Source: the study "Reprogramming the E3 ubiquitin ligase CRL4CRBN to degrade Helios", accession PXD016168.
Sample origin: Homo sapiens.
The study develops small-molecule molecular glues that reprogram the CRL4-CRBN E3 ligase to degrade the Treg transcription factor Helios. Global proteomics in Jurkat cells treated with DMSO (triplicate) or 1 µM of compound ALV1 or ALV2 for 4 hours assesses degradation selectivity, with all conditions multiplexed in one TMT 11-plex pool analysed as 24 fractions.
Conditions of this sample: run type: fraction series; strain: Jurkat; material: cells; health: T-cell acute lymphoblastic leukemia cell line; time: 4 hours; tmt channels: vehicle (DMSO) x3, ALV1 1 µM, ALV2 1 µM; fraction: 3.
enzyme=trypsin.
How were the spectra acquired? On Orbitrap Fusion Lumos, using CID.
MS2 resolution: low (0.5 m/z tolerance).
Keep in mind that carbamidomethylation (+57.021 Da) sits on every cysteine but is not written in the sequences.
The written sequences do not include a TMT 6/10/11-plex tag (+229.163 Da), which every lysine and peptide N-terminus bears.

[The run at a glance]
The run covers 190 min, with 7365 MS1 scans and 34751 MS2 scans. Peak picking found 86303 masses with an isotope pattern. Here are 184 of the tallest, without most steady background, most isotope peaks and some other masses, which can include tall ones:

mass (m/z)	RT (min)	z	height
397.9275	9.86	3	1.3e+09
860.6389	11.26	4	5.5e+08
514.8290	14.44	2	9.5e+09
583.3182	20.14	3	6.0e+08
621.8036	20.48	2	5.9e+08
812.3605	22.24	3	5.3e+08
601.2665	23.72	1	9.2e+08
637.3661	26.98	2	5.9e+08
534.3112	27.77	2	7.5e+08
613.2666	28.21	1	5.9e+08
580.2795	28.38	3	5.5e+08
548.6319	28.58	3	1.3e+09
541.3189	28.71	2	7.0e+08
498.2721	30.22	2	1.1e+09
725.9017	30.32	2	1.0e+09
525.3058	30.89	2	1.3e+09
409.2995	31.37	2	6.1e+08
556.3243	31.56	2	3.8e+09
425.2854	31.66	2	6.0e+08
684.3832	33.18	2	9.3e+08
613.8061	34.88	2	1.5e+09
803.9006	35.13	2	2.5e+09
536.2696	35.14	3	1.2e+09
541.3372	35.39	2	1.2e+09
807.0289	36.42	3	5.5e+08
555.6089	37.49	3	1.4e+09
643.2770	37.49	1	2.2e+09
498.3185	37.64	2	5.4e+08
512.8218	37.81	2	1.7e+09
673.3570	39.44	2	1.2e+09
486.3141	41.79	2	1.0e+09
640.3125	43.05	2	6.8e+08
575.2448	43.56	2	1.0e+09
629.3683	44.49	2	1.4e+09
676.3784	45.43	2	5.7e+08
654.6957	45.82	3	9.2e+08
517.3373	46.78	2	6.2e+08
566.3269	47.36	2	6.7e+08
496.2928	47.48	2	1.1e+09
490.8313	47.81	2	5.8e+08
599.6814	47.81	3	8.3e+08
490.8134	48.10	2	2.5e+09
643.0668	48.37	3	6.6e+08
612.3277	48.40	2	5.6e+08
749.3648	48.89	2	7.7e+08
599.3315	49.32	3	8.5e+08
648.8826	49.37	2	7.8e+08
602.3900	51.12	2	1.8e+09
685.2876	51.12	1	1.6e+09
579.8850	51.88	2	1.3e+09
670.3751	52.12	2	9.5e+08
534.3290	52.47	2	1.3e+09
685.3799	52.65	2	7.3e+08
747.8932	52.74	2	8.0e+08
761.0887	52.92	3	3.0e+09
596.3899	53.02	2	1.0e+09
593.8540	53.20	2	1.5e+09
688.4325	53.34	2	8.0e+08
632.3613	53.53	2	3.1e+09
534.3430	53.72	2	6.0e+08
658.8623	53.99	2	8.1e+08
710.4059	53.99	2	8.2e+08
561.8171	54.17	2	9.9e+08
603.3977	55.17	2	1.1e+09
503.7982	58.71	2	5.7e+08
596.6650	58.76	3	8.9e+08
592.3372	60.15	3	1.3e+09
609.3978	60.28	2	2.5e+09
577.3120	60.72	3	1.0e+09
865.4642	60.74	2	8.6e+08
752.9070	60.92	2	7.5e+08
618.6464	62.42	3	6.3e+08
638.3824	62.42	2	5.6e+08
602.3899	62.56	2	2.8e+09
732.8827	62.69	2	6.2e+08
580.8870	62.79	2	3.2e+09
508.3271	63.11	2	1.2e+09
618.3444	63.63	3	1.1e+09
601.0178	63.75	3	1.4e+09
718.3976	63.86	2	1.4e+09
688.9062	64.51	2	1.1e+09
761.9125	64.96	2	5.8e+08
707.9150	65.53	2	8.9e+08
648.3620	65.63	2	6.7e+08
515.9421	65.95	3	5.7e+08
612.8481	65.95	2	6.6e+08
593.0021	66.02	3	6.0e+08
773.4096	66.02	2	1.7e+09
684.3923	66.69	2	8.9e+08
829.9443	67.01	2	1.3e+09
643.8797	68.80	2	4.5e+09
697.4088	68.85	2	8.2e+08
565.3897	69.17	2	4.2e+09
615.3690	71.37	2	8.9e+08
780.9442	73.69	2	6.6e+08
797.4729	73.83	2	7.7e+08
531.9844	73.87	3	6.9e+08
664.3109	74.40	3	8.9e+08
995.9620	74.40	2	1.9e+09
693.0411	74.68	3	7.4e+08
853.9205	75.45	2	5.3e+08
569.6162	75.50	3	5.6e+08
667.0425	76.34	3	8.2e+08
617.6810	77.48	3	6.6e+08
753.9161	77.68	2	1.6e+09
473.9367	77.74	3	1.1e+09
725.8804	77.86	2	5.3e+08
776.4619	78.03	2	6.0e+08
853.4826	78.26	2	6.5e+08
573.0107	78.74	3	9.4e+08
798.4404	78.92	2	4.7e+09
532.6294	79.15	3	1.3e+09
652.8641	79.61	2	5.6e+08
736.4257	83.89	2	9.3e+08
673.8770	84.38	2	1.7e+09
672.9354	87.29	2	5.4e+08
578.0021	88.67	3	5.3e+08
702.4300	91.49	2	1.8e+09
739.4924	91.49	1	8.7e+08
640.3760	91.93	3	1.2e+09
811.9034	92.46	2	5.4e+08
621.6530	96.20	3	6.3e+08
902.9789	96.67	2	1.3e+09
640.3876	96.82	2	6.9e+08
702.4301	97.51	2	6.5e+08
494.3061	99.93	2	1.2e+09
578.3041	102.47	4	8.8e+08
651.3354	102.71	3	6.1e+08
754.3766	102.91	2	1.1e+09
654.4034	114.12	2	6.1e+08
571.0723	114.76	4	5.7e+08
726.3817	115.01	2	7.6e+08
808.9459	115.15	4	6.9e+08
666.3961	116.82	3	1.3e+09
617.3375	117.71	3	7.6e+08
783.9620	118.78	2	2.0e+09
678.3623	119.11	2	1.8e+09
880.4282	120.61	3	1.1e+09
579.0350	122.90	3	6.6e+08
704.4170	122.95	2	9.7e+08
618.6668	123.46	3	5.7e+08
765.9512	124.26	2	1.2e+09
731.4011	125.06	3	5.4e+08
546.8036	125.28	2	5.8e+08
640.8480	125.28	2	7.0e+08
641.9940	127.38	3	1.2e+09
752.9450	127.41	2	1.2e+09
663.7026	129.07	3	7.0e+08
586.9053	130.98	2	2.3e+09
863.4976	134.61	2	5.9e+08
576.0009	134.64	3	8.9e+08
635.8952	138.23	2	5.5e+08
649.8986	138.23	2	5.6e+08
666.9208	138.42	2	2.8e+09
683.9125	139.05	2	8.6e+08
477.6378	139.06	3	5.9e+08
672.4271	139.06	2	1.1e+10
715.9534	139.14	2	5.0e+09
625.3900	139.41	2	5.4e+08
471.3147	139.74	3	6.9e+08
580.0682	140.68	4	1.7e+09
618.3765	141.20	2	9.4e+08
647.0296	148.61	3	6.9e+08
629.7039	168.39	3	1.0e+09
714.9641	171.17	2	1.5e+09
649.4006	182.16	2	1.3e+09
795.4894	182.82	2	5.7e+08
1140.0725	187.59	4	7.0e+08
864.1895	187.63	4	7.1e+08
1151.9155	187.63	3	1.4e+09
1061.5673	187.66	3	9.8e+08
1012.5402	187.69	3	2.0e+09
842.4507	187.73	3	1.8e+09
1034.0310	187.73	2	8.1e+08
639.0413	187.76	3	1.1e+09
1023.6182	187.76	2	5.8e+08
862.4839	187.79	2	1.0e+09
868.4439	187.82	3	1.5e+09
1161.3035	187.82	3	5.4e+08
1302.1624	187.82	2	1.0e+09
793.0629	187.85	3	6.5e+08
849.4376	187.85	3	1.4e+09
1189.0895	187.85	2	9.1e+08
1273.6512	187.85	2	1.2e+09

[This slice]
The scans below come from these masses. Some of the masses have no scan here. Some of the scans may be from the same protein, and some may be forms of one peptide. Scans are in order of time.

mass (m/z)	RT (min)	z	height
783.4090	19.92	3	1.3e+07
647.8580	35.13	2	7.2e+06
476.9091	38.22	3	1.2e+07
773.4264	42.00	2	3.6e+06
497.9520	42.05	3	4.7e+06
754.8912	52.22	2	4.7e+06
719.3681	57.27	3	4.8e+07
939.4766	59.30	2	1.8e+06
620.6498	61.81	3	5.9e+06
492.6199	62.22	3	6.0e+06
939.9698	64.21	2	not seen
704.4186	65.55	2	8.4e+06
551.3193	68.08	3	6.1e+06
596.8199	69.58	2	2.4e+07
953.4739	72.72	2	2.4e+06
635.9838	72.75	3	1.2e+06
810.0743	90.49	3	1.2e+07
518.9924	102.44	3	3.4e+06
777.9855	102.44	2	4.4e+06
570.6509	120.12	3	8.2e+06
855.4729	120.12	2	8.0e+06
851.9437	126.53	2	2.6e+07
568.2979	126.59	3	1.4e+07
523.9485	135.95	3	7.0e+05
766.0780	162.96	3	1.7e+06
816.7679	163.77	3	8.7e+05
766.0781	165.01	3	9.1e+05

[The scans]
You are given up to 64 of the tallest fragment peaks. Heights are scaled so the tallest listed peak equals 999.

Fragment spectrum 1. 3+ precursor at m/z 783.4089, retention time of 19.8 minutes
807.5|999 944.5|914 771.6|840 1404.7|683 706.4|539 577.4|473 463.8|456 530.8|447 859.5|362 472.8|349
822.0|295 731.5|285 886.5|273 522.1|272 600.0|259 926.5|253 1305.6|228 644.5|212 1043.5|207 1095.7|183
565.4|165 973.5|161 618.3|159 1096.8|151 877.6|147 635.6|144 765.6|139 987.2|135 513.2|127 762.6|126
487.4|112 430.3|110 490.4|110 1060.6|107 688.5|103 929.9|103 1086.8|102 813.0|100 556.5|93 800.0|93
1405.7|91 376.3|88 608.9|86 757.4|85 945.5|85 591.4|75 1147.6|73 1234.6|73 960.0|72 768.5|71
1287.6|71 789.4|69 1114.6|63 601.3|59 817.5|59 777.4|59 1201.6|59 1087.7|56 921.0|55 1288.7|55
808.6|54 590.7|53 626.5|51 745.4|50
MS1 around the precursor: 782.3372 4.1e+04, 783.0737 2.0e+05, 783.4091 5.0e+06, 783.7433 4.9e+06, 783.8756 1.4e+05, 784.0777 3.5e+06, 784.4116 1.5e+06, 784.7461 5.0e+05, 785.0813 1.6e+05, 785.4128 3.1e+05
Proposed peptide: AESTLQNSSSAVHTESNK (0.99)
Peak annotations: 376.3 = y1, 430.3 = b2, 472.8 = y6(2+), 487.4 = b7(2+), 490.4 = y2, 530.8 = b8(2+), 565.4 = b9-H2O(2+), 577.4 = y3, 608.9 = b10-H2O(2+), 618.3 = b4, 644.5 = b11-H2O(2+), 688.5 = y11(2+), 706.4 = y4, 731.5 = b5, 745.4 = y12(2+), 762.6 = b13-H2O(2+), 771.6 = b13(2+), 777.4 = parent-H2O(3+), 789.4 = y5-H2O, 807.5 = y5, 808.6 = y5 M+1, 813.0 = b14-H2O(2+), 822.0 = b14(2+), 859.5 = b6, 877.6 = b15-H2O(2+), 886.5 = b15(2+), 921.0 = b16-H2O(2+), 926.5 = y6-H2O, 929.9 = b16(2+), 944.5 = y6, 945.5 = y6 M+1, 960.0 = y16(2+), 973.5 = b7, 987.2 = b17(2+), 1043.5 = y7, 1060.6 = b8, 1114.6 = y8, 1147.6 = b9, 1201.6 = y9, 1234.6 = b10, 1287.6 = b11-H2O, 1305.6 = b11, 1404.7 = b12, 1405.7 = b12 M+1

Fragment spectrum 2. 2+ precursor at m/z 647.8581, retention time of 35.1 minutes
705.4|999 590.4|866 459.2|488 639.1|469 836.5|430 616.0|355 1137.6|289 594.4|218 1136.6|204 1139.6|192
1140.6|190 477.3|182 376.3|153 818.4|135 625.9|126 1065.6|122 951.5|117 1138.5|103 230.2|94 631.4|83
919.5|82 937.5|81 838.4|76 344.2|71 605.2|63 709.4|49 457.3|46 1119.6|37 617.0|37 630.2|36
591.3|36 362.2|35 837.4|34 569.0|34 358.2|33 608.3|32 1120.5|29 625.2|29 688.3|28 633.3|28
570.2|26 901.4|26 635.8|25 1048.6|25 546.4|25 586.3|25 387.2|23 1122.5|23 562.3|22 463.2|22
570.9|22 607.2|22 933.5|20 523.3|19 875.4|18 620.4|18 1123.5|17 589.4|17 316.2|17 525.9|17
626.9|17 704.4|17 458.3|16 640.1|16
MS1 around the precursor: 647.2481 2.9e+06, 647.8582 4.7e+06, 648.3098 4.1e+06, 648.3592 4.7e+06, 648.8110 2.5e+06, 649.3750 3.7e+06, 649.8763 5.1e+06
Proposed peptide: NDMDITK (0.99)
Peak annotations: 316.2 = a1, 344.2 = b1, 358.2 = y1-H2O, 376.3 = y1, 459.2 = b2, 477.3 = y2, 562.3 = a3, 590.4 = y3, 591.3 = y3 M+1, 639.1 = parent-H2O(2+), 688.3 = b4-NH3, 705.4 = y4, 818.4 = b5, 836.5 = y5, 837.4 = y5 M+1, 901.4 = b6-H2O, 919.5 = b6, 933.5 = y6-H2O, 951.5 = y6

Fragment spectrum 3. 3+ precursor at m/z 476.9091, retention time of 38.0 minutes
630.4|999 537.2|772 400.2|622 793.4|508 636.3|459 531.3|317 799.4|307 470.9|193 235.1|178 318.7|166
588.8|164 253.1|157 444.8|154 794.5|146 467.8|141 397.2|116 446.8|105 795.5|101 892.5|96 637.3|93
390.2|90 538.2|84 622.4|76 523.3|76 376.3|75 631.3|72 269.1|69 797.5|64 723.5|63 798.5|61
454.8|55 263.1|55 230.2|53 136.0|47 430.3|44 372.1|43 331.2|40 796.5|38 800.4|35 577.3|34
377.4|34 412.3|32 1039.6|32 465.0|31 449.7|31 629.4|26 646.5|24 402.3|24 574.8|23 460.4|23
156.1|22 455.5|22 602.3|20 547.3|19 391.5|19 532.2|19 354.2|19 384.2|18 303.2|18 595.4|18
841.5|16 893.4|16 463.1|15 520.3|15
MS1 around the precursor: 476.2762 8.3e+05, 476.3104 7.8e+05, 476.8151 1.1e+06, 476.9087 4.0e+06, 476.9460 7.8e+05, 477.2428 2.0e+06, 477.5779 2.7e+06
Proposed peptide: EDGVYVFHPH (0.99)
Peak annotations: 136.0 = immonium Y, 156.1 = y1, 235.1 = y2-H2O, 253.1 = y2, 269.1 = y4(2+), 318.7 = y5(2+), 331.2 = a1, 372.1 = y3-H2O, 390.2 = y3, 397.2 = b5(2+), 400.2 = y6(2+), 446.8 = b6(2+), 449.7 = y7(2+), 470.9 = parent-H2O(3+), 531.3 = b3, 532.2 = b3 M+1, 537.2 = y4, 538.2 = y4 M+1, 588.8 = b8(2+), 602.3 = a4, 630.4 = b4, 631.3 = b4 M+1, 636.3 = y5, 793.4 = b5, 794.5 = b5 M+1, 799.4 = y6, 800.4 = y6 M+1, 892.5 = b6, 893.4 = b6 M+1, 1039.6 = b7

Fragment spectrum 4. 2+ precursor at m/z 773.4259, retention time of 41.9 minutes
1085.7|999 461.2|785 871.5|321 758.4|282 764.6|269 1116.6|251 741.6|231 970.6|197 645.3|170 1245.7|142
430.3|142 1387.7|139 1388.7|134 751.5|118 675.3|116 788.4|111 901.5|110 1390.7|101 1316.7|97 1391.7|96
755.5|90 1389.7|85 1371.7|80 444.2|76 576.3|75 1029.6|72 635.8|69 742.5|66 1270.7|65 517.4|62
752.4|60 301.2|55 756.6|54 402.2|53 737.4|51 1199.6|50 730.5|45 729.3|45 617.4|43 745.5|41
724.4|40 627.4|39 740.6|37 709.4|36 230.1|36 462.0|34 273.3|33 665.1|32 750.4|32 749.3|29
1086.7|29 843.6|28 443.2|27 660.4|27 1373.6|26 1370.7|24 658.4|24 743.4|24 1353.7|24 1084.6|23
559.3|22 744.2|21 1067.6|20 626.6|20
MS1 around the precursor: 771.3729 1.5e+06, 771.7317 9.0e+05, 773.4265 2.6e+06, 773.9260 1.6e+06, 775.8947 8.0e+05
Proposed peptide: AESQLIVDNATR (0.99)
Peak annotations: 273.3 = a1, 301.2 = b1, 402.2 = a2, 430.3 = b2, 443.2 = y4-H2O, 444.2 = y4-NH3, 461.2 = y4, 517.4 = b3, 559.3 = y5-NH3, 576.3 = y5, 617.4 = a4, 627.4 = b4-H2O, 645.3 = b4, 658.4 = y6-NH3, 675.3 = y6, 730.5 = a5, 740.6 = b5-H2O, 741.6 = b5-NH3, 742.5 = b5-NH3 M+1, 758.4 = b5, 764.6 = parent-H2O(2+), 788.4 = y7, 871.5 = b6, 901.5 = y8, 970.6 = b7, 1029.6 = y9, 1067.6 = b8-H2O, 1085.7 = b8, 1086.7 = b8 M+1, 1116.6 = y10, 1199.6 = b9, 1245.7 = y11, 1270.7 = b10, 1353.7 = b11-H2O, 1371.7 = b11

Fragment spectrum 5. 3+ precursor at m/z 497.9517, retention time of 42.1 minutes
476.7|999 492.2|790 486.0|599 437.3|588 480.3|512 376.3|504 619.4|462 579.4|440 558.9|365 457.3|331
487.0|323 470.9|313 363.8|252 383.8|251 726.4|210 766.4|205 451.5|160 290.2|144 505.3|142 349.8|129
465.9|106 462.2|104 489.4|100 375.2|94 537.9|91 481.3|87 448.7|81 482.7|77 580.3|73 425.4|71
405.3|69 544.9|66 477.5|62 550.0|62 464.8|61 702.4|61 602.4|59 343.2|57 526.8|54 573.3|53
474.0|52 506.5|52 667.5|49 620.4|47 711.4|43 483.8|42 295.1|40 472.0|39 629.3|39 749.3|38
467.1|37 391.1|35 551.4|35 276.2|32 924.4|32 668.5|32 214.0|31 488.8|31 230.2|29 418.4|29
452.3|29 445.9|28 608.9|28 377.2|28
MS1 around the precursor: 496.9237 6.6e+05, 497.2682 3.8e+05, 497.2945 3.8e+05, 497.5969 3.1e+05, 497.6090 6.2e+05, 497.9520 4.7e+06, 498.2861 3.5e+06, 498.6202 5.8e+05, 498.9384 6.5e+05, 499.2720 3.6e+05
Proposed peptide: IHVFM[+15.9949]NEK (0.99)
Peak annotations: 290.2 = b3(2+), 343.2 = b1, 363.8 = b4(2+), 376.3 = y1, 377.2 = y1 M+1, 383.8 = y4(2+), 437.3 = b5(2+), 448.7 = y5-NH3(2+) or y5-H2O(2+), 457.3 = y5(2+), 462.2 = b2-H2O, 480.3 = b2, 481.3 = b2 M+1, 492.2 = parent-H2O(3+), 505.3 = y2, 551.4 = a3, 558.9 = b7(2+), 579.4 = b3, 580.3 = b3 M+1, 619.4 = y3, 620.4 = y3 M+1, 726.4 = b4, 749.3 = y4-NH3, 766.4 = y4

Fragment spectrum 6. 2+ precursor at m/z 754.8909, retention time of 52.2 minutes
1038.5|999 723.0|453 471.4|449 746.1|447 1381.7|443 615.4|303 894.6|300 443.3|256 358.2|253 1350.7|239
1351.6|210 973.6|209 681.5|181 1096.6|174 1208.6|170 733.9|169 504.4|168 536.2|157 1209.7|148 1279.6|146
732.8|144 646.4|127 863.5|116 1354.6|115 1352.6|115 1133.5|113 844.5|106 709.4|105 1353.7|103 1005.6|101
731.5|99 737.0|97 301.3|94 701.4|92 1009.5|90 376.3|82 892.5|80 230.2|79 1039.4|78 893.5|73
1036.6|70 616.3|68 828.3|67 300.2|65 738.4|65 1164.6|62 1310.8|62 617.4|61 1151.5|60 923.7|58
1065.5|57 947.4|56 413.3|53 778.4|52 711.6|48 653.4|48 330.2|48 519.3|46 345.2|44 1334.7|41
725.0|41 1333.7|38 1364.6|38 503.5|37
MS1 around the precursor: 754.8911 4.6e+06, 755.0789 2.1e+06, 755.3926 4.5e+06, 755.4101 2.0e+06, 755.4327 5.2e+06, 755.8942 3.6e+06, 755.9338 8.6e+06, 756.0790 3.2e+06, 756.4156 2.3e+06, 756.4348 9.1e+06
Proposed peptide: AGLPIYECNSR (0.99)
Peak annotations: 301.3 = b1, 330.2 = a2, 358.2 = b2, 376.3 = y3, 443.3 = a3, 471.4 = b3, 519.3 = y4-NH3, 536.2 = y4, 653.4 = a5, 681.5 = b5, 746.1 = parent-H2O(2+), 828.3 = y6, 844.5 = b6, 973.6 = b7, 1038.5 = y8, 1039.4 = y8 M+1, 1133.5 = b8 or y9-H2O, 1151.5 = y9, 1208.6 = y10, 1209.7 = y10 M+1, 1334.7 = b10

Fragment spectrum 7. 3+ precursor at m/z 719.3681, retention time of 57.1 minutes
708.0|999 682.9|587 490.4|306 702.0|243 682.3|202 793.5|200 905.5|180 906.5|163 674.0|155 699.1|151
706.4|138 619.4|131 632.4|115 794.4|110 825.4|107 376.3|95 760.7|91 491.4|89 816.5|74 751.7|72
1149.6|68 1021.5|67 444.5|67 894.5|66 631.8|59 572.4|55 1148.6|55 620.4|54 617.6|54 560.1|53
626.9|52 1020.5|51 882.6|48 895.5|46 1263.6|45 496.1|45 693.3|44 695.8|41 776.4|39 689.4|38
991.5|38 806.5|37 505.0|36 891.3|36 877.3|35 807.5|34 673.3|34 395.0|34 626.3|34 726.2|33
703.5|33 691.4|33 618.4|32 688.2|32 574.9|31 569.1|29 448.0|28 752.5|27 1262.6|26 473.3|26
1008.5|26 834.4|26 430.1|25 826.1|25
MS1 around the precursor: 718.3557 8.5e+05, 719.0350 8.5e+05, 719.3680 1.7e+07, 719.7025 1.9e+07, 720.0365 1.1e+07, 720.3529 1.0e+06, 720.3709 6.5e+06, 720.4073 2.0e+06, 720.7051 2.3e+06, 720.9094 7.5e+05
Proposed peptide: EVNFSVDQNTSSENK (0.99)
Peak annotations: 376.3 = y1, 473.3 = y2-NH3, 490.4 = y2, 491.4 = y2 M+1, 505.0 = y7(2+), 569.1 = y8(2+), 572.4 = b3, 574.9 = b8(2+), 619.4 = y3, 620.4 = y3 M+1, 626.3 = y9(2+), 682.3 = b10(2+), 689.4 = y4-NH3, 706.4 = y4, 776.4 = y5-NH3, 793.5 = y5, 794.4 = y5 M+1, 806.5 = b5, 894.5 = y6, 895.5 = y6 M+1, 905.5 = b6, 991.5 = y7-NH3, 1008.5 = y7, 1020.5 = b7, 1148.6 = b8, 1262.6 = b9

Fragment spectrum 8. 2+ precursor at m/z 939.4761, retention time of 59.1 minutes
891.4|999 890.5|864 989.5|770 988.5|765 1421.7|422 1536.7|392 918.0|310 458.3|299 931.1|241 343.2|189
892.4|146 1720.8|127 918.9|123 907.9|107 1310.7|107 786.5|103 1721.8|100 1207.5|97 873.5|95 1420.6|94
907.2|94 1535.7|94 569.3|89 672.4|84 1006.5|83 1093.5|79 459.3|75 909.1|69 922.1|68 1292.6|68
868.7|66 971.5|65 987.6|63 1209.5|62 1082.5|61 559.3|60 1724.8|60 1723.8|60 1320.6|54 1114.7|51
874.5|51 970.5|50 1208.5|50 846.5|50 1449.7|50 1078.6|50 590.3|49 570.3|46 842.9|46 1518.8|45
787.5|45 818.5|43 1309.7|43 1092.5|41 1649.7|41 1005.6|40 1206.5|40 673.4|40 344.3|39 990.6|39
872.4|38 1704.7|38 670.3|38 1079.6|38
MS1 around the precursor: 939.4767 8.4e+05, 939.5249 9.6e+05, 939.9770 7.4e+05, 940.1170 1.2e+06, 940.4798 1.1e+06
Proposed peptide: IDTLNSDGYTPEPAR (0.99)
Peak annotations: 343.2 = y3 or b1, 458.3 = b2, 459.3 = b2 M+1, 559.3 = b3, 569.3 = y5, 670.3 = y6, 672.4 = b4, 673.4 = b4 M+1, 786.5 = b5, 787.5 = b5 M+1, 872.4 = y8-H2O, 873.5 = b6, 874.5 = b6 M+1, 890.5 = y8, 970.5 = b7-H2O, 971.5 = b7-NH3, 988.5 = b7, 1005.6 = y9, 1092.5 = y10, 1206.5 = y11, 1292.6 = b10-NH3, 1309.7 = b10, 1420.6 = y13, 1535.7 = y14 or b12

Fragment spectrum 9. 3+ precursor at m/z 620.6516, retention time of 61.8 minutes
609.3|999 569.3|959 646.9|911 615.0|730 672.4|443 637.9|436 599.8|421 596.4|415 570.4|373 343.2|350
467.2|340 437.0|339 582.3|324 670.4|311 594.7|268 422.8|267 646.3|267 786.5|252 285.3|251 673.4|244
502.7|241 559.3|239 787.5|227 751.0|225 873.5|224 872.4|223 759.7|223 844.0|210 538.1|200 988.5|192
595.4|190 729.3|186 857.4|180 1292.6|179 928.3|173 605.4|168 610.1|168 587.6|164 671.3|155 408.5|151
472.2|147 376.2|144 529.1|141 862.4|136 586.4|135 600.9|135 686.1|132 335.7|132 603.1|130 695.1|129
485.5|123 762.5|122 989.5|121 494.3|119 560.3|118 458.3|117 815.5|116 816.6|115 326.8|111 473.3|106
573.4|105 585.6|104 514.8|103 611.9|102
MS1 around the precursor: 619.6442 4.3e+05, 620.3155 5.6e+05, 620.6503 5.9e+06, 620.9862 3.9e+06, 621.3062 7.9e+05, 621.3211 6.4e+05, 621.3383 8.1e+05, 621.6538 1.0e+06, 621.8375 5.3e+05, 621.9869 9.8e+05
Proposed peptide: unassigned

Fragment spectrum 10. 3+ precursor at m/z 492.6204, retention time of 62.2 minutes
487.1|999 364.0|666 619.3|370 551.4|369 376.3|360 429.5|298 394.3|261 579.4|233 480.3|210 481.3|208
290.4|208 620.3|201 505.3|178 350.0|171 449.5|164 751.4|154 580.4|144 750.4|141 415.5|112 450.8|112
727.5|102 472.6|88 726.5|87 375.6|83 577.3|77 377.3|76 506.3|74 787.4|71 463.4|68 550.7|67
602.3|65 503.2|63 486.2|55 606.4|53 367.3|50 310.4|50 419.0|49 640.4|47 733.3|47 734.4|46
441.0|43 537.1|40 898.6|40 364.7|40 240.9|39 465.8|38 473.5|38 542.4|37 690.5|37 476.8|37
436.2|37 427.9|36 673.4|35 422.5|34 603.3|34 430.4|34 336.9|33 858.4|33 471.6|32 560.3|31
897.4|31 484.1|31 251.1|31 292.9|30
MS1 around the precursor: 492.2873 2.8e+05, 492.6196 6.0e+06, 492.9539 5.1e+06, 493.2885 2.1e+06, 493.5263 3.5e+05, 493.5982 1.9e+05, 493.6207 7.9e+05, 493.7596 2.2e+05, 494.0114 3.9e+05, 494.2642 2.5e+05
Against scan 5, this peptide measures about 15.99 Da lighter. Recurring here: scan 5's b2, b3, b3(2+), b4, b4(2+), y1, y2 and y3. Shifted by that mass, divided by the ion's charge: scan 5's b5(2+) to 429.5, y4 to 750.4, y4(2+) to 375.6, y5(2+) to 449.5.
Proposed peptide: IHVFMNEK (0.99)
Peak annotations: 290.4 = b3(2+), 364.0 = b4(2+), 375.6 = y4(2+), 376.3 = y1, 377.3 = y1 M+1, 429.5 = b5(2+), 449.5 = y5(2+), 480.3 = b2, 486.2 = b6(2+), 505.3 = y2, 506.3 = y2 M+1, 551.4 = a3, 579.4 = b3, 602.3 = y3-NH3, 603.3 = y3-NH3 M+1, 619.3 = y3, 726.5 = b4, 750.4 = y4, 897.4 = y5

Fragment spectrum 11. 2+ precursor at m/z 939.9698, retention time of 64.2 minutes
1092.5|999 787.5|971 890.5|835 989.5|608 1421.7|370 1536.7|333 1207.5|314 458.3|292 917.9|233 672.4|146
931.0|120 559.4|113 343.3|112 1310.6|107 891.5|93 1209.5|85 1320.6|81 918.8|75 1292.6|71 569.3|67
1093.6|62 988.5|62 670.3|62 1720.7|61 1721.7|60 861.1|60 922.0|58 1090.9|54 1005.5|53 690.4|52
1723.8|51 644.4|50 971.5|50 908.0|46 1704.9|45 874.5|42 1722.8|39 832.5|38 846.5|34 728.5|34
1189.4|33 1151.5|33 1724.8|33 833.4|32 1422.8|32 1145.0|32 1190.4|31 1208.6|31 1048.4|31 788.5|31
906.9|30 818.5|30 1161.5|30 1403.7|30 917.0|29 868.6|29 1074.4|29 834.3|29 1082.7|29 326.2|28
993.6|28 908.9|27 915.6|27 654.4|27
Relative to scan 8, the neutral mass is about 0.99 Da heavier. Recurring here: scan 8's b2, b3, b4, y5, y6, y8, y9 and y10.
Proposed peptide: IDTLN[+0.9840]SDGYTPEPAR (0.99)
Peak annotations: 326.2 = y3-NH3, 343.3 = b1 or y3, 458.3 = b2, 559.4 = b3, 569.3 = y5, 644.4 = a4, 654.4 = b4-H2O, 670.3 = y6, 672.4 = b4, 787.5 = b5, 788.5 = b5 M+1, 846.5 = a6, 874.5 = b6, 890.5 = y8, 891.5 = y8 M+1, 931.0 = parent-H2O(2+), 971.5 = b7-H2O, 988.5 = y9-NH3, 989.5 = b7, 1005.5 = y9, 1074.4 = y10-H2O, 1092.5 = y10, 1093.6 = y10 M+1, 1189.4 = y11-H2O, 1207.5 = y11, 1208.6 = y11 M+1, 1209.5 = b9, 1292.6 = b10-H2O, 1310.6 = b10, 1320.6 = y12, 1403.7 = y13-H2O, 1421.7 = y13, 1422.8 = y13 M+1, 1536.7 = y14, 1704.9 = b14

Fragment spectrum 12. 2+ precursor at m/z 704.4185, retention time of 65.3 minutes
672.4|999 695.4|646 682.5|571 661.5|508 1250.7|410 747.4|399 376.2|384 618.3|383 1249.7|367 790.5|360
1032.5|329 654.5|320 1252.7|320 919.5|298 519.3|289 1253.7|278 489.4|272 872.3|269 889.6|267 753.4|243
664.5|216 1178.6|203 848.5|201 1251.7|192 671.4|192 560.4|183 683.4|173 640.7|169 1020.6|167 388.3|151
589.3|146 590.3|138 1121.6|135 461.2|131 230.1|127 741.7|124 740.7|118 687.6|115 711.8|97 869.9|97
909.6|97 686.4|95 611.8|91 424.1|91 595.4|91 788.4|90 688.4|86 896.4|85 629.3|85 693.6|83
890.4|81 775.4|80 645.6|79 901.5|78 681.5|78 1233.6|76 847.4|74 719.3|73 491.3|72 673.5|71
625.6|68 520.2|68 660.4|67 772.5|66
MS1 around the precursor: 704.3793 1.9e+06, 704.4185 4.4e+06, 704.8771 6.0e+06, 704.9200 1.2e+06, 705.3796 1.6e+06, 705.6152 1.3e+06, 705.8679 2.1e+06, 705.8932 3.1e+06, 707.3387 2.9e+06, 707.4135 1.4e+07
Proposed peptide: GTMVETALK (0.99)
Peak annotations: 376.2 = y1, 388.3 = b2, 489.4 = y2, 491.3 = a3, 519.3 = b3, 520.2 = b3 M+1, 560.4 = y3, 618.3 = b4, 661.5 = y4, 695.4 = parent-H2O(2+), 719.3 = a5, 747.4 = b5, 772.5 = y5-H2O, 790.5 = y5, 848.5 = b6, 889.6 = y6, 890.4 = y6 M+1, 901.5 = b7-H2O, 919.5 = b7, 1020.6 = y7, 1032.5 = b8, 1121.6 = y8

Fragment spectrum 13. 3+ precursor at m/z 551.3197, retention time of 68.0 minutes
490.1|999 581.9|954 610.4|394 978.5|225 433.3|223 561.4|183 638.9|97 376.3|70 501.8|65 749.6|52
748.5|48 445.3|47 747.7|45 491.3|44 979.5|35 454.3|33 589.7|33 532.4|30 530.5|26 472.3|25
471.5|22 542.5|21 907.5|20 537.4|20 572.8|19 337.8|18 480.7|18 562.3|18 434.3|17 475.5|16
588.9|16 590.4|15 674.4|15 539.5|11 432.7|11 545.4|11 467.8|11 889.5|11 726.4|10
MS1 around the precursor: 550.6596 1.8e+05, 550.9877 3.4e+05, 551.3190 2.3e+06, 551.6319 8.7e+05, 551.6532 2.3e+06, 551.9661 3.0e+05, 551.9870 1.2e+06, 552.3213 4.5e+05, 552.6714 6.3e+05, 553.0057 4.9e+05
Proposed peptide: QLN[+0.9840]GTYAIAGGK (0.80); alternatively Q[+0.9840]LNGTYAIAGGK (0.05)
The peaks do not settle the modification site.
Peak annotations (first sequence): 376.3 = y1, 433.3 = y2, 434.3 = y2 M+1, 445.3 = b6-H2O(2+), 472.3 = y3-H2O, 490.1 = b7(2+), 537.4 = b8-H2O(2+), 561.4 = y4, 562.3 = y4 M+1, 581.9 = b9(2+), 610.4 = b10(2+), 638.9 = b11(2+) or y11-H2O(2+), 907.5 = b6, 978.5 = b7, 979.5 = b7 M+1

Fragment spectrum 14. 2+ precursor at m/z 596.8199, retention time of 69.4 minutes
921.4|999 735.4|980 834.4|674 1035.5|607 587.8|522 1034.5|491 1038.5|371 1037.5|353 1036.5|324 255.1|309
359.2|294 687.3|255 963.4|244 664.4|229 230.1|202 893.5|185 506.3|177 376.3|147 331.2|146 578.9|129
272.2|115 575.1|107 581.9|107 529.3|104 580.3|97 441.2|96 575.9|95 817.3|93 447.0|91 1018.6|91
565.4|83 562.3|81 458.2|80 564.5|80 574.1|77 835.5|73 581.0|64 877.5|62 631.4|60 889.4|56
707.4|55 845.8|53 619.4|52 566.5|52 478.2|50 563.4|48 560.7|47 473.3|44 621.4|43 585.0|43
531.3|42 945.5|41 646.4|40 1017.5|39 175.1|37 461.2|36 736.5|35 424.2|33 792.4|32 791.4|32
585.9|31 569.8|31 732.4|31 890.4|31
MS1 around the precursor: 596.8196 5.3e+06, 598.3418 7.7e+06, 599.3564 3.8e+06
Proposed peptide: EFSAAWPR (0.99)
Peak annotations: 175.1 = y1, 255.1 = y2-NH3, 272.2 = y2, 331.2 = a1, 359.2 = b1, 441.2 = y3-NH3, 458.2 = y3, 478.2 = a2, 506.3 = b2, 529.3 = y4, 565.4 = a3, 587.8 = parent-H2O(2+), 646.4 = b4-H2O, 664.4 = b4, 687.3 = y6, 707.4 = a5, 735.4 = b5, 736.5 = b5 M+1, 817.3 = y7-NH3, 834.4 = y7, 835.5 = y7 M+1, 893.5 = a6, 921.4 = b6, 1018.6 = b7

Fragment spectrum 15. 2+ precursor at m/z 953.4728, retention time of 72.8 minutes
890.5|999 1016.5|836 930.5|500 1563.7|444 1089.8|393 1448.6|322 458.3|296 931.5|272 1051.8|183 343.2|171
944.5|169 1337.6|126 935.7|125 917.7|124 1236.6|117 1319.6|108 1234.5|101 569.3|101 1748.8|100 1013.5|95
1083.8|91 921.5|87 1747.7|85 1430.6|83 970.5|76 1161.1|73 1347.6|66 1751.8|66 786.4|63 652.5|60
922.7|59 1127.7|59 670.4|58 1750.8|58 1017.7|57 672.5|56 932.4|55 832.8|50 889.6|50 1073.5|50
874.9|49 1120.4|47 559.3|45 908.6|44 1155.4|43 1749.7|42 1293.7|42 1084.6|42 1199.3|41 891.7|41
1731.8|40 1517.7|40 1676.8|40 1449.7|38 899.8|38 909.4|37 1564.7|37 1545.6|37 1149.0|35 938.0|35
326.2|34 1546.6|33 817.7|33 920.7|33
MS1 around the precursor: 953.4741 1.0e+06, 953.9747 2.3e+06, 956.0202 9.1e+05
Compared with scan 8, this peptide measures about 27.99 Da heavier. The peaks in common include scan 8's b2, b3, b4, b5, y5, y6 and y8. Moved by the same mass: that scan's b7 to 1016.5, b10 to 1337.6, y10 to 1120.4, y11 to 1234.5, y13 to 1448.6.
Proposed peptide: IDTLNS[+27.9949]DGYTPEPAR (0.90)
Peak annotations: 326.2 = y3-NH3, 343.2 = y3 or b1, 458.3 = b2, 559.3 = b3, 569.3 = y5, 652.5 = y6-H2O, 670.4 = y6, 672.5 = b4, 786.4 = b5, 890.5 = y8, 891.7 = y8 M+1, 944.5 = parent-H2O(2+), 1016.5 = b7, 1017.7 = b7 M+1, 1073.5 = b8, 1120.4 = y10, 1234.5 = y11, 1236.6 = b9, 1319.6 = b10-H2O, 1337.6 = b10, 1347.6 = y12, 1430.6 = y13-H2O, 1448.6 = y13, 1449.7 = y13 M+1, 1563.7 = y14, 1564.7 = y14 M+1, 1731.8 = b14

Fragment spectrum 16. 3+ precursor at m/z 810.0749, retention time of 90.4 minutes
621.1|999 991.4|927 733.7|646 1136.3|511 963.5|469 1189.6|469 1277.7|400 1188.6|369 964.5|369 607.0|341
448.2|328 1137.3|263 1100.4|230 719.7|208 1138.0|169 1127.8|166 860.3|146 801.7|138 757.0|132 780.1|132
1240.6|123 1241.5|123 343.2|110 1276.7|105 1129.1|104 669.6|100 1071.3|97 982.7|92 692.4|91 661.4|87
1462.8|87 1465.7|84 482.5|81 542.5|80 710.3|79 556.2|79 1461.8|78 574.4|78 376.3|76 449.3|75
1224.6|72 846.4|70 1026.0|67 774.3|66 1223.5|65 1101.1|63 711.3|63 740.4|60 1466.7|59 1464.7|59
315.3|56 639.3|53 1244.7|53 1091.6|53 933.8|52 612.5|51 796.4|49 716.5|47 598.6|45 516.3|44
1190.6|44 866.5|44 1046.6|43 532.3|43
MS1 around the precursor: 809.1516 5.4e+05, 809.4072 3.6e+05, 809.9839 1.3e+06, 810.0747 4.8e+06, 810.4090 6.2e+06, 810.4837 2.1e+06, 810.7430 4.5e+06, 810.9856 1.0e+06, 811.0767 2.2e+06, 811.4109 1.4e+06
Proposed peptide: PCNRPSGLEPQPGVFDCLR (0.99)
Peak annotations: 448.2 = y3, 449.3 = y3 M+1, 482.5 = y8(2+), 621.1 = b9(2+), 669.6 = b10(2+), 710.3 = y5, 733.7 = b11(2+), 740.4 = b4-NH3, 801.7 = b13-H2O(2+), 860.3 = b14(2+), 866.5 = y7, 963.5 = y8, 964.5 = y8 M+1, 991.4 = b16(2+), 1071.3 = b17(2+), 1091.6 = y9, 1127.8 = b18(2+), 1188.6 = y10, 1240.6 = b9, 1465.7 = b11, 1466.7 = b11 M+1

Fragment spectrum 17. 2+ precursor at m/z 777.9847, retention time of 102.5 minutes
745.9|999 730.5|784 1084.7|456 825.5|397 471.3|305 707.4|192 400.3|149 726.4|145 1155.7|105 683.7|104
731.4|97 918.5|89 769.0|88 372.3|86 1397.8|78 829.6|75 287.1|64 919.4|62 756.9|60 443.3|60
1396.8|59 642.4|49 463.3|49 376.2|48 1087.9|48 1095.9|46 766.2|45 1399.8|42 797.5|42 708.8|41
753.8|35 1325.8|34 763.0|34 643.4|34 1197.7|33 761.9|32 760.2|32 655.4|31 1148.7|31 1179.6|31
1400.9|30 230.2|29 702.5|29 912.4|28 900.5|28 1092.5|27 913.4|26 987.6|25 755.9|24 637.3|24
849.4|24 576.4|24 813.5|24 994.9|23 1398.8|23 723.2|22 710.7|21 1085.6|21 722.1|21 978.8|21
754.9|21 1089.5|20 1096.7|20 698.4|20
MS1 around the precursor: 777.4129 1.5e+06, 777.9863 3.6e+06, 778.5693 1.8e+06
Proposed peptide: GLAPSAVPGLSK (0.99)
Peak annotations: 287.1 = b1, 372.3 = a2, 376.2 = y1, 400.3 = b2, 443.3 = a3, 463.3 = y2, 471.3 = b3, 576.4 = y3, 637.3 = b5-H2O, 655.4 = b5, 698.4 = a6, 726.4 = b6, 730.5 = y5, 731.4 = y5 M+1, 769.0 = parent-H2O(2+), 797.5 = a7, 825.5 = b7, 829.6 = y6, 987.6 = y8, 1084.7 = y9, 1085.6 = y9 M+1, 1155.7 = y10, 1179.6 = b11

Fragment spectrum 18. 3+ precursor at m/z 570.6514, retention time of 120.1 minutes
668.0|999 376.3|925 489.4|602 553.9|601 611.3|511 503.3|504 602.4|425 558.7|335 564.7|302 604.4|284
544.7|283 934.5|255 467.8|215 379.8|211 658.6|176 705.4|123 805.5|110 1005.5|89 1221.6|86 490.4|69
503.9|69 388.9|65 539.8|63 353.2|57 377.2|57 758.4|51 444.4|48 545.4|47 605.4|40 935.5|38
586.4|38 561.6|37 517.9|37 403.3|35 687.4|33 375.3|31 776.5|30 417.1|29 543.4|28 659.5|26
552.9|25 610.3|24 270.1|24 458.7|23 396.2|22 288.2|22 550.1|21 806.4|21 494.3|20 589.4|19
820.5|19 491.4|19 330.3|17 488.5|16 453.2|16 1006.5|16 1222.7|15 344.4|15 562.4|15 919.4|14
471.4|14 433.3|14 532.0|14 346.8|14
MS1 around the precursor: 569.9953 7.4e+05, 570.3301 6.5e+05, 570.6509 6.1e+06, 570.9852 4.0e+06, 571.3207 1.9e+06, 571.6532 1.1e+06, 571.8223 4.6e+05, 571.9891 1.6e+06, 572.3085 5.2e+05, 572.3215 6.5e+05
Proposed peptide: ALEDFEATDLK (0.99)
Peak annotations: 353.2 = y4(2+), 376.3 = y1, 377.2 = y1 M+1, 379.8 = y5-H2O(2+), 388.9 = y5(2+), 396.2 = b2-H2O, 403.3 = b5(2+), 444.4 = y6-H2O(2+), 467.8 = b6(2+), 489.4 = y2, 490.4 = y2 M+1, 503.3 = b7(2+), 517.9 = y7-H2O(2+), 543.4 = b3, 544.7 = b8-H2O(2+), 553.9 = b8(2+), 564.7 = parent-H2O(3+), 586.4 = y3-H2O, 602.4 = b9-H2O(2+), 604.4 = y3, 605.4 = y3 M+1, 611.3 = b9(2+), 668.0 = b10(2+), 687.4 = y4-H2O, 705.4 = y4, 758.4 = y5-H2O, 776.5 = y5, 805.5 = b5, 806.4 = b5 M+1, 934.5 = b6, 935.5 = b6 M+1, 1005.5 = b7, 1006.5 = b7 M+1, 1221.6 = b9, 1222.7 = b9 M+1

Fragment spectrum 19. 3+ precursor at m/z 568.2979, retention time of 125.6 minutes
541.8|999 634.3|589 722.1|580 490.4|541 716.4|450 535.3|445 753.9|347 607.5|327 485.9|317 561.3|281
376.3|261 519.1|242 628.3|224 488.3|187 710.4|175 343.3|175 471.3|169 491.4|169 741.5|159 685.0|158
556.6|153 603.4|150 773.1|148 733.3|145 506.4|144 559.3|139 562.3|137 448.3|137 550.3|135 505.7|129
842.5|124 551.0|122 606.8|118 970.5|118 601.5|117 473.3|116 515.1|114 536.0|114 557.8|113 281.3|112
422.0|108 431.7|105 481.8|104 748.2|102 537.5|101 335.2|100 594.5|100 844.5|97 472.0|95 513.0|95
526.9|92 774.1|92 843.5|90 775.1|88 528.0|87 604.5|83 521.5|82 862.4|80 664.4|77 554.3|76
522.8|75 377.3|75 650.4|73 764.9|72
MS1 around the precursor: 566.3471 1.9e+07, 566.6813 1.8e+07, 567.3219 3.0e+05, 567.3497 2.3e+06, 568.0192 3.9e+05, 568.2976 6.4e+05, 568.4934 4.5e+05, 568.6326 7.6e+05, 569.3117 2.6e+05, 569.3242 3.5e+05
Proposed peptide: LPPGFNDVDALCR (0.99)
Peak annotations: 335.2 = y2, 343.3 = b1, 448.3 = y3, 481.8 = y8(2+), 485.9 = b7(2+), 519.1 = y4, 535.3 = b8(2+), 594.5 = b4, 628.3 = b10(2+), 634.3 = y5, 685.0 = b11(2+), 733.3 = y6, 741.5 = b5, 764.9 = b12(2+), 970.5 = b7

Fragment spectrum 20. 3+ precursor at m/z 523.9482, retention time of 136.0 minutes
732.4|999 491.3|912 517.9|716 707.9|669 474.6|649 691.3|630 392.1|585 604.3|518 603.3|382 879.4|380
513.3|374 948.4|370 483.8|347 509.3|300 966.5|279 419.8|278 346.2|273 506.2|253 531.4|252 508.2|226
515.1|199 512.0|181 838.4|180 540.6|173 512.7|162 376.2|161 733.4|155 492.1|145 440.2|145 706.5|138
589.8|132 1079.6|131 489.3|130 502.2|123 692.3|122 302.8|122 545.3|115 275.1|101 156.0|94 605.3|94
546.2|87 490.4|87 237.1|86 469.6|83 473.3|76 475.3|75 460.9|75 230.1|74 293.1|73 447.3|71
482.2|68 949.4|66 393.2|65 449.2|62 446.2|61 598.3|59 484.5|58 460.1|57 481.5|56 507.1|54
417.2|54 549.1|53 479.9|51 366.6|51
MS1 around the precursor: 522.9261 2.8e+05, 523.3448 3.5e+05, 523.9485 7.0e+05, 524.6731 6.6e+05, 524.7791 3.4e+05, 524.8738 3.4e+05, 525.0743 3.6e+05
Proposed peptide: MLEEFSLVVHH (0.99)
Peak annotations: 156.0 = y1, 275.1 = y2-H2O, 293.1 = y2, 302.8 = y5(2+), 346.2 = y6(2+), 392.1 = y3, 393.2 = y3 M+1, 419.8 = y7(2+), 440.2 = b5(2+), 446.2 = a2, 473.3 = y4-H2O, 474.6 = b6-H2O(2+), 483.8 = b6(2+), 491.3 = y4, 492.1 = y4 M+1, 517.9 = parent-H2O(3+), 531.4 = b7-H2O(2+), 540.6 = b7(2+), 589.8 = b8(2+), 603.3 = b3, 604.3 = y5, 691.3 = y6, 692.3 = y6 M+1, 707.9 = b10(2+), 732.4 = b4, 733.4 = b4 M+1, 838.4 = y7, 879.4 = b5, 948.4 = b6-H2O, 949.4 = b6-H2O M+1, 966.5 = b6, 1079.6 = b7

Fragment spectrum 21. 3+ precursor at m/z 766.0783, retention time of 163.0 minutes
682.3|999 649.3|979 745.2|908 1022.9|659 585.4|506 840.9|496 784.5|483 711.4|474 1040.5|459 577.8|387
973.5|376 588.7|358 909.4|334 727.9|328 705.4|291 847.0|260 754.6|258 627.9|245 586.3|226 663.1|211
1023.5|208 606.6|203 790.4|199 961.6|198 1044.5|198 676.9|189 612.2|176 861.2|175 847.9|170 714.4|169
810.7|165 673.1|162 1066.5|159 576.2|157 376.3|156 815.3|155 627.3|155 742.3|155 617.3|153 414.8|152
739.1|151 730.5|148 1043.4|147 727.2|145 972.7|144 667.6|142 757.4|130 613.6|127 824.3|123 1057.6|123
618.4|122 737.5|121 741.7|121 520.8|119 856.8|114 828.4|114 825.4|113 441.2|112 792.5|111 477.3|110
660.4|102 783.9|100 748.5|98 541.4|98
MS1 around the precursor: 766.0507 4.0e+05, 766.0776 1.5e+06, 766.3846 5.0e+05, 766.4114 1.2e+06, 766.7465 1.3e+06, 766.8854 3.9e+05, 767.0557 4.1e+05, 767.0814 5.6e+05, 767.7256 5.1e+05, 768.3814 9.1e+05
Proposed peptide: REEIPVSNVAELLHQVSM[+15.9949] (0.99)
Peak annotations: 477.3 = b6(2+), 520.8 = b7(2+), 577.8 = b8(2+), 617.3 = y5, 627.3 = b9(2+) or b3-NH3, 649.3 = b15(3+), 663.1 = b10(2+), 682.3 = b16(3+), 711.4 = b17(3+), 730.5 = y6, 757.4 = b4, 783.9 = b12(2+), 840.9 = b13(2+), 909.4 = b14(2+), 972.7 = y8, 973.5 = b15(2+), 1022.9 = b16(2+), 1023.5 = b7-NH3, 1040.5 = b7, 1043.4 = y9

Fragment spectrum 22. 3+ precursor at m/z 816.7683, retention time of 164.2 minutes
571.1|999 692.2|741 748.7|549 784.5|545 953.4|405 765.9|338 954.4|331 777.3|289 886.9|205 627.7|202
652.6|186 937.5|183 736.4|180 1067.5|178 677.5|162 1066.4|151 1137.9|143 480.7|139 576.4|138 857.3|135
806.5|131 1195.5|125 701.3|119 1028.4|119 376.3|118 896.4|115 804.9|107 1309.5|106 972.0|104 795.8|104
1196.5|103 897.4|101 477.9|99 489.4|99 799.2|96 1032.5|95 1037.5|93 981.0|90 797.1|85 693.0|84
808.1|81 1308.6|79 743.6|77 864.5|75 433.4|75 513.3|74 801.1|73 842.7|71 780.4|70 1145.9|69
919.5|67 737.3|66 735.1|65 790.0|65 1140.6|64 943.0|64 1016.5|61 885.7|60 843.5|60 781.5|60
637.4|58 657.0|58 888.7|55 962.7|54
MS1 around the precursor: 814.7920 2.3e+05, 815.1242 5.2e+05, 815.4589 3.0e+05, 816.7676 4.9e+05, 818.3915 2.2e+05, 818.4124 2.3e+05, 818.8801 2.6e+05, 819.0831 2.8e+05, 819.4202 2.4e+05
Proposed peptide: RDNLLIADIELGCGNFGSVR (0.99)
Peak annotations: 477.9 = b6(2+), 513.3 = b7(2+), 571.1 = b8(2+), 627.7 = b9(2+), 692.2 = b10(2+), 736.4 = y7, 737.3 = y7 M+1, 748.7 = b11(2+), 777.3 = b12(2+), 804.9 = y15(2+), 857.3 = b13(2+), 885.7 = b14(2+), 896.4 = y8, 937.5 = b6-NH3, 943.0 = b15(2+), 953.4 = y9, 1016.5 = b16(2+), 1032.5 = y19(2+), 1066.4 = y10, 1137.9 = b19(2+), 1140.6 = b8, 1195.5 = y11, 1196.5 = y11 M+1, 1308.6 = y12

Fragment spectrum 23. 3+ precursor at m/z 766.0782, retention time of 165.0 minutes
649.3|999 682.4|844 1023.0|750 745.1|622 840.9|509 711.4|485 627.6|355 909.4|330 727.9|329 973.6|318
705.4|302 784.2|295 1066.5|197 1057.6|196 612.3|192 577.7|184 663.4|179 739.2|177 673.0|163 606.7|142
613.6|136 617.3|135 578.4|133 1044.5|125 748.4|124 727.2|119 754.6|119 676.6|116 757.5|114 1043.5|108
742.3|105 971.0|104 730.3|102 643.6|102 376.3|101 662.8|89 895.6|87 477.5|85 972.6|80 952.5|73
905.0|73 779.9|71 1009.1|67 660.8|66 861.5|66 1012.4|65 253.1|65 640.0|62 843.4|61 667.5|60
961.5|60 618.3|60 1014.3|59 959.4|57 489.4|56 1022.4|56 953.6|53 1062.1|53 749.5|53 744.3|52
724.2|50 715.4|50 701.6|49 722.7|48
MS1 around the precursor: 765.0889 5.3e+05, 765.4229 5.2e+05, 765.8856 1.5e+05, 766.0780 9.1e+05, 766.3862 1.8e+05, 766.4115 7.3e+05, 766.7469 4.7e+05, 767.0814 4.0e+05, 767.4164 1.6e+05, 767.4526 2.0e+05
The same precursor as scan 21, but 2 min later. Shared peaks include scan 21's b15(3+), b16(2+), b16(3+), b17(3+), y5, y6, y8 and y9.
Proposed peptide: REEIPVSNVAELLHQVSM[+15.9949] (0.99)
Peak annotations: 253.1 = y2, 477.5 = b6(2+), 577.7 = b8(2+), 606.7 = b14(3+), 617.3 = y5, 618.3 = y5 M+1, 627.6 = b9(2+), 649.3 = b15(3+), 662.8 = b10(2+), 682.4 = b16(3+), 711.4 = b17(3+), 727.2 = b11(2+), 730.3 = y6, 757.5 = b4, 784.2 = b12(2+), 840.9 = b13(2+), 843.4 = y7, 909.4 = b14(2+), 972.6 = y8, 1023.0 = b16(2+), 1043.5 = y9, 1066.5 = b17(2+)

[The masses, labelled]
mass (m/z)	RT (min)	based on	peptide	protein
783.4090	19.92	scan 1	AESTLQNSSSAVHTESNK	WDR76
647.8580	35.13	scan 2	NDMDITK	KNL1
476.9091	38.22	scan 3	EDGVYVFHPH	WDR76
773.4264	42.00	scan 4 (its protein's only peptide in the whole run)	AESQLIVDNATR	HELB (rests on one peptide)
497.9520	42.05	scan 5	IHVFM[+15.9949]NEK	WDR76
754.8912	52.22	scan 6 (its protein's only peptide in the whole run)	AGLPIYECNSR	SUV39H1 (rests on one peptide)
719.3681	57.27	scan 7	EVNFSVDQNTSSENK	KNL1
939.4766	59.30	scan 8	IDTLNSDGYTPEPAR	ZAP70
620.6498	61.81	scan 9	not assigned	-
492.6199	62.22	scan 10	IHVFMNEK	WDR76
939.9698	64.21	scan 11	IDTLN[+0.9840]SDGYTPEPAR	ZAP70
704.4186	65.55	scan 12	GTMVETALK	ZNF318
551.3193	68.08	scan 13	QLN[+0.9840]GTYAIAGGK (site uncertain)	ZAP70
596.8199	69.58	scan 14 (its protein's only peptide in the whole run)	EFSAAWPR	AP5S1 (rests on one peptide)
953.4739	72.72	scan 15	IDTLNS[+27.9949]DGYTPEPAR	ZAP70
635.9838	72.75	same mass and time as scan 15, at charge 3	IDTLNS[+27.9949]DGYTPEPAR	ZAP70
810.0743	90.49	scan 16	PCNRPSGLEPQPGVFDCLR	ZAP70
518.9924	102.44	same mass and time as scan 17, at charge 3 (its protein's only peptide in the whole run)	GLAPSAVPGLSK	REXO1 (rests on one peptide)
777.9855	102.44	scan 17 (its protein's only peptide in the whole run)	GLAPSAVPGLSK	REXO1 (rests on one peptide)
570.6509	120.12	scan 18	ALEDFEATDLK	ZNF318
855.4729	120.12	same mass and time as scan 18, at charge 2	ALEDFEATDLK	ZNF318
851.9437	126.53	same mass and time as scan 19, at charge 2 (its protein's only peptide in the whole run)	LPPGFNDVDALCR	RAVER1 (rests on one peptide)
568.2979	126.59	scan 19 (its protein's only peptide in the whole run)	LPPGFNDVDALCR	RAVER1 (rests on one peptide)
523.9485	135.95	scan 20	MLEEFSLVVHH	KNL1
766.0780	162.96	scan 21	REEIPVSNVAELLHQVSM[+15.9949]	ZAP70
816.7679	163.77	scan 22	RDNLLIADIELGCGNFGSVR	ZAP70
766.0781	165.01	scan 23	REEIPVSNVAELLHQVSM[+15.9949]	ZAP70

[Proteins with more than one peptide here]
- Scans 1, 3, 5 and 10: 3 peptides of WD repeat-containing protein 76 (WDR76, Q9H967). These scans cover residues 105-122, 350-359 and 617-624 of its 626 residues.
- Scans 2, 7 and 20: 3 peptides of Outer kinetochore KNL1 complex subunit KNL1 (KNL1, Q8NG31). These scans cover residues 224-238, 896-902 and 2225-2235 of its 2342 residues.
- Scans 8, 11, 13, 15, 16, 21, 22 and 23: 5 peptides of Tyrosine-protein kinase ZAP-70 (ZAP70, P43403). These scans cover residues 64-75, 101-119, 284-298, 334-353 and 430-447 of its 619 residues.
- Scans 12 and 18: 2 peptides of Zinc finger protein 318 (ZNF318, Q5VUA4). These scans cover residues 436-444 and 1997-2007 of its 2279 residues.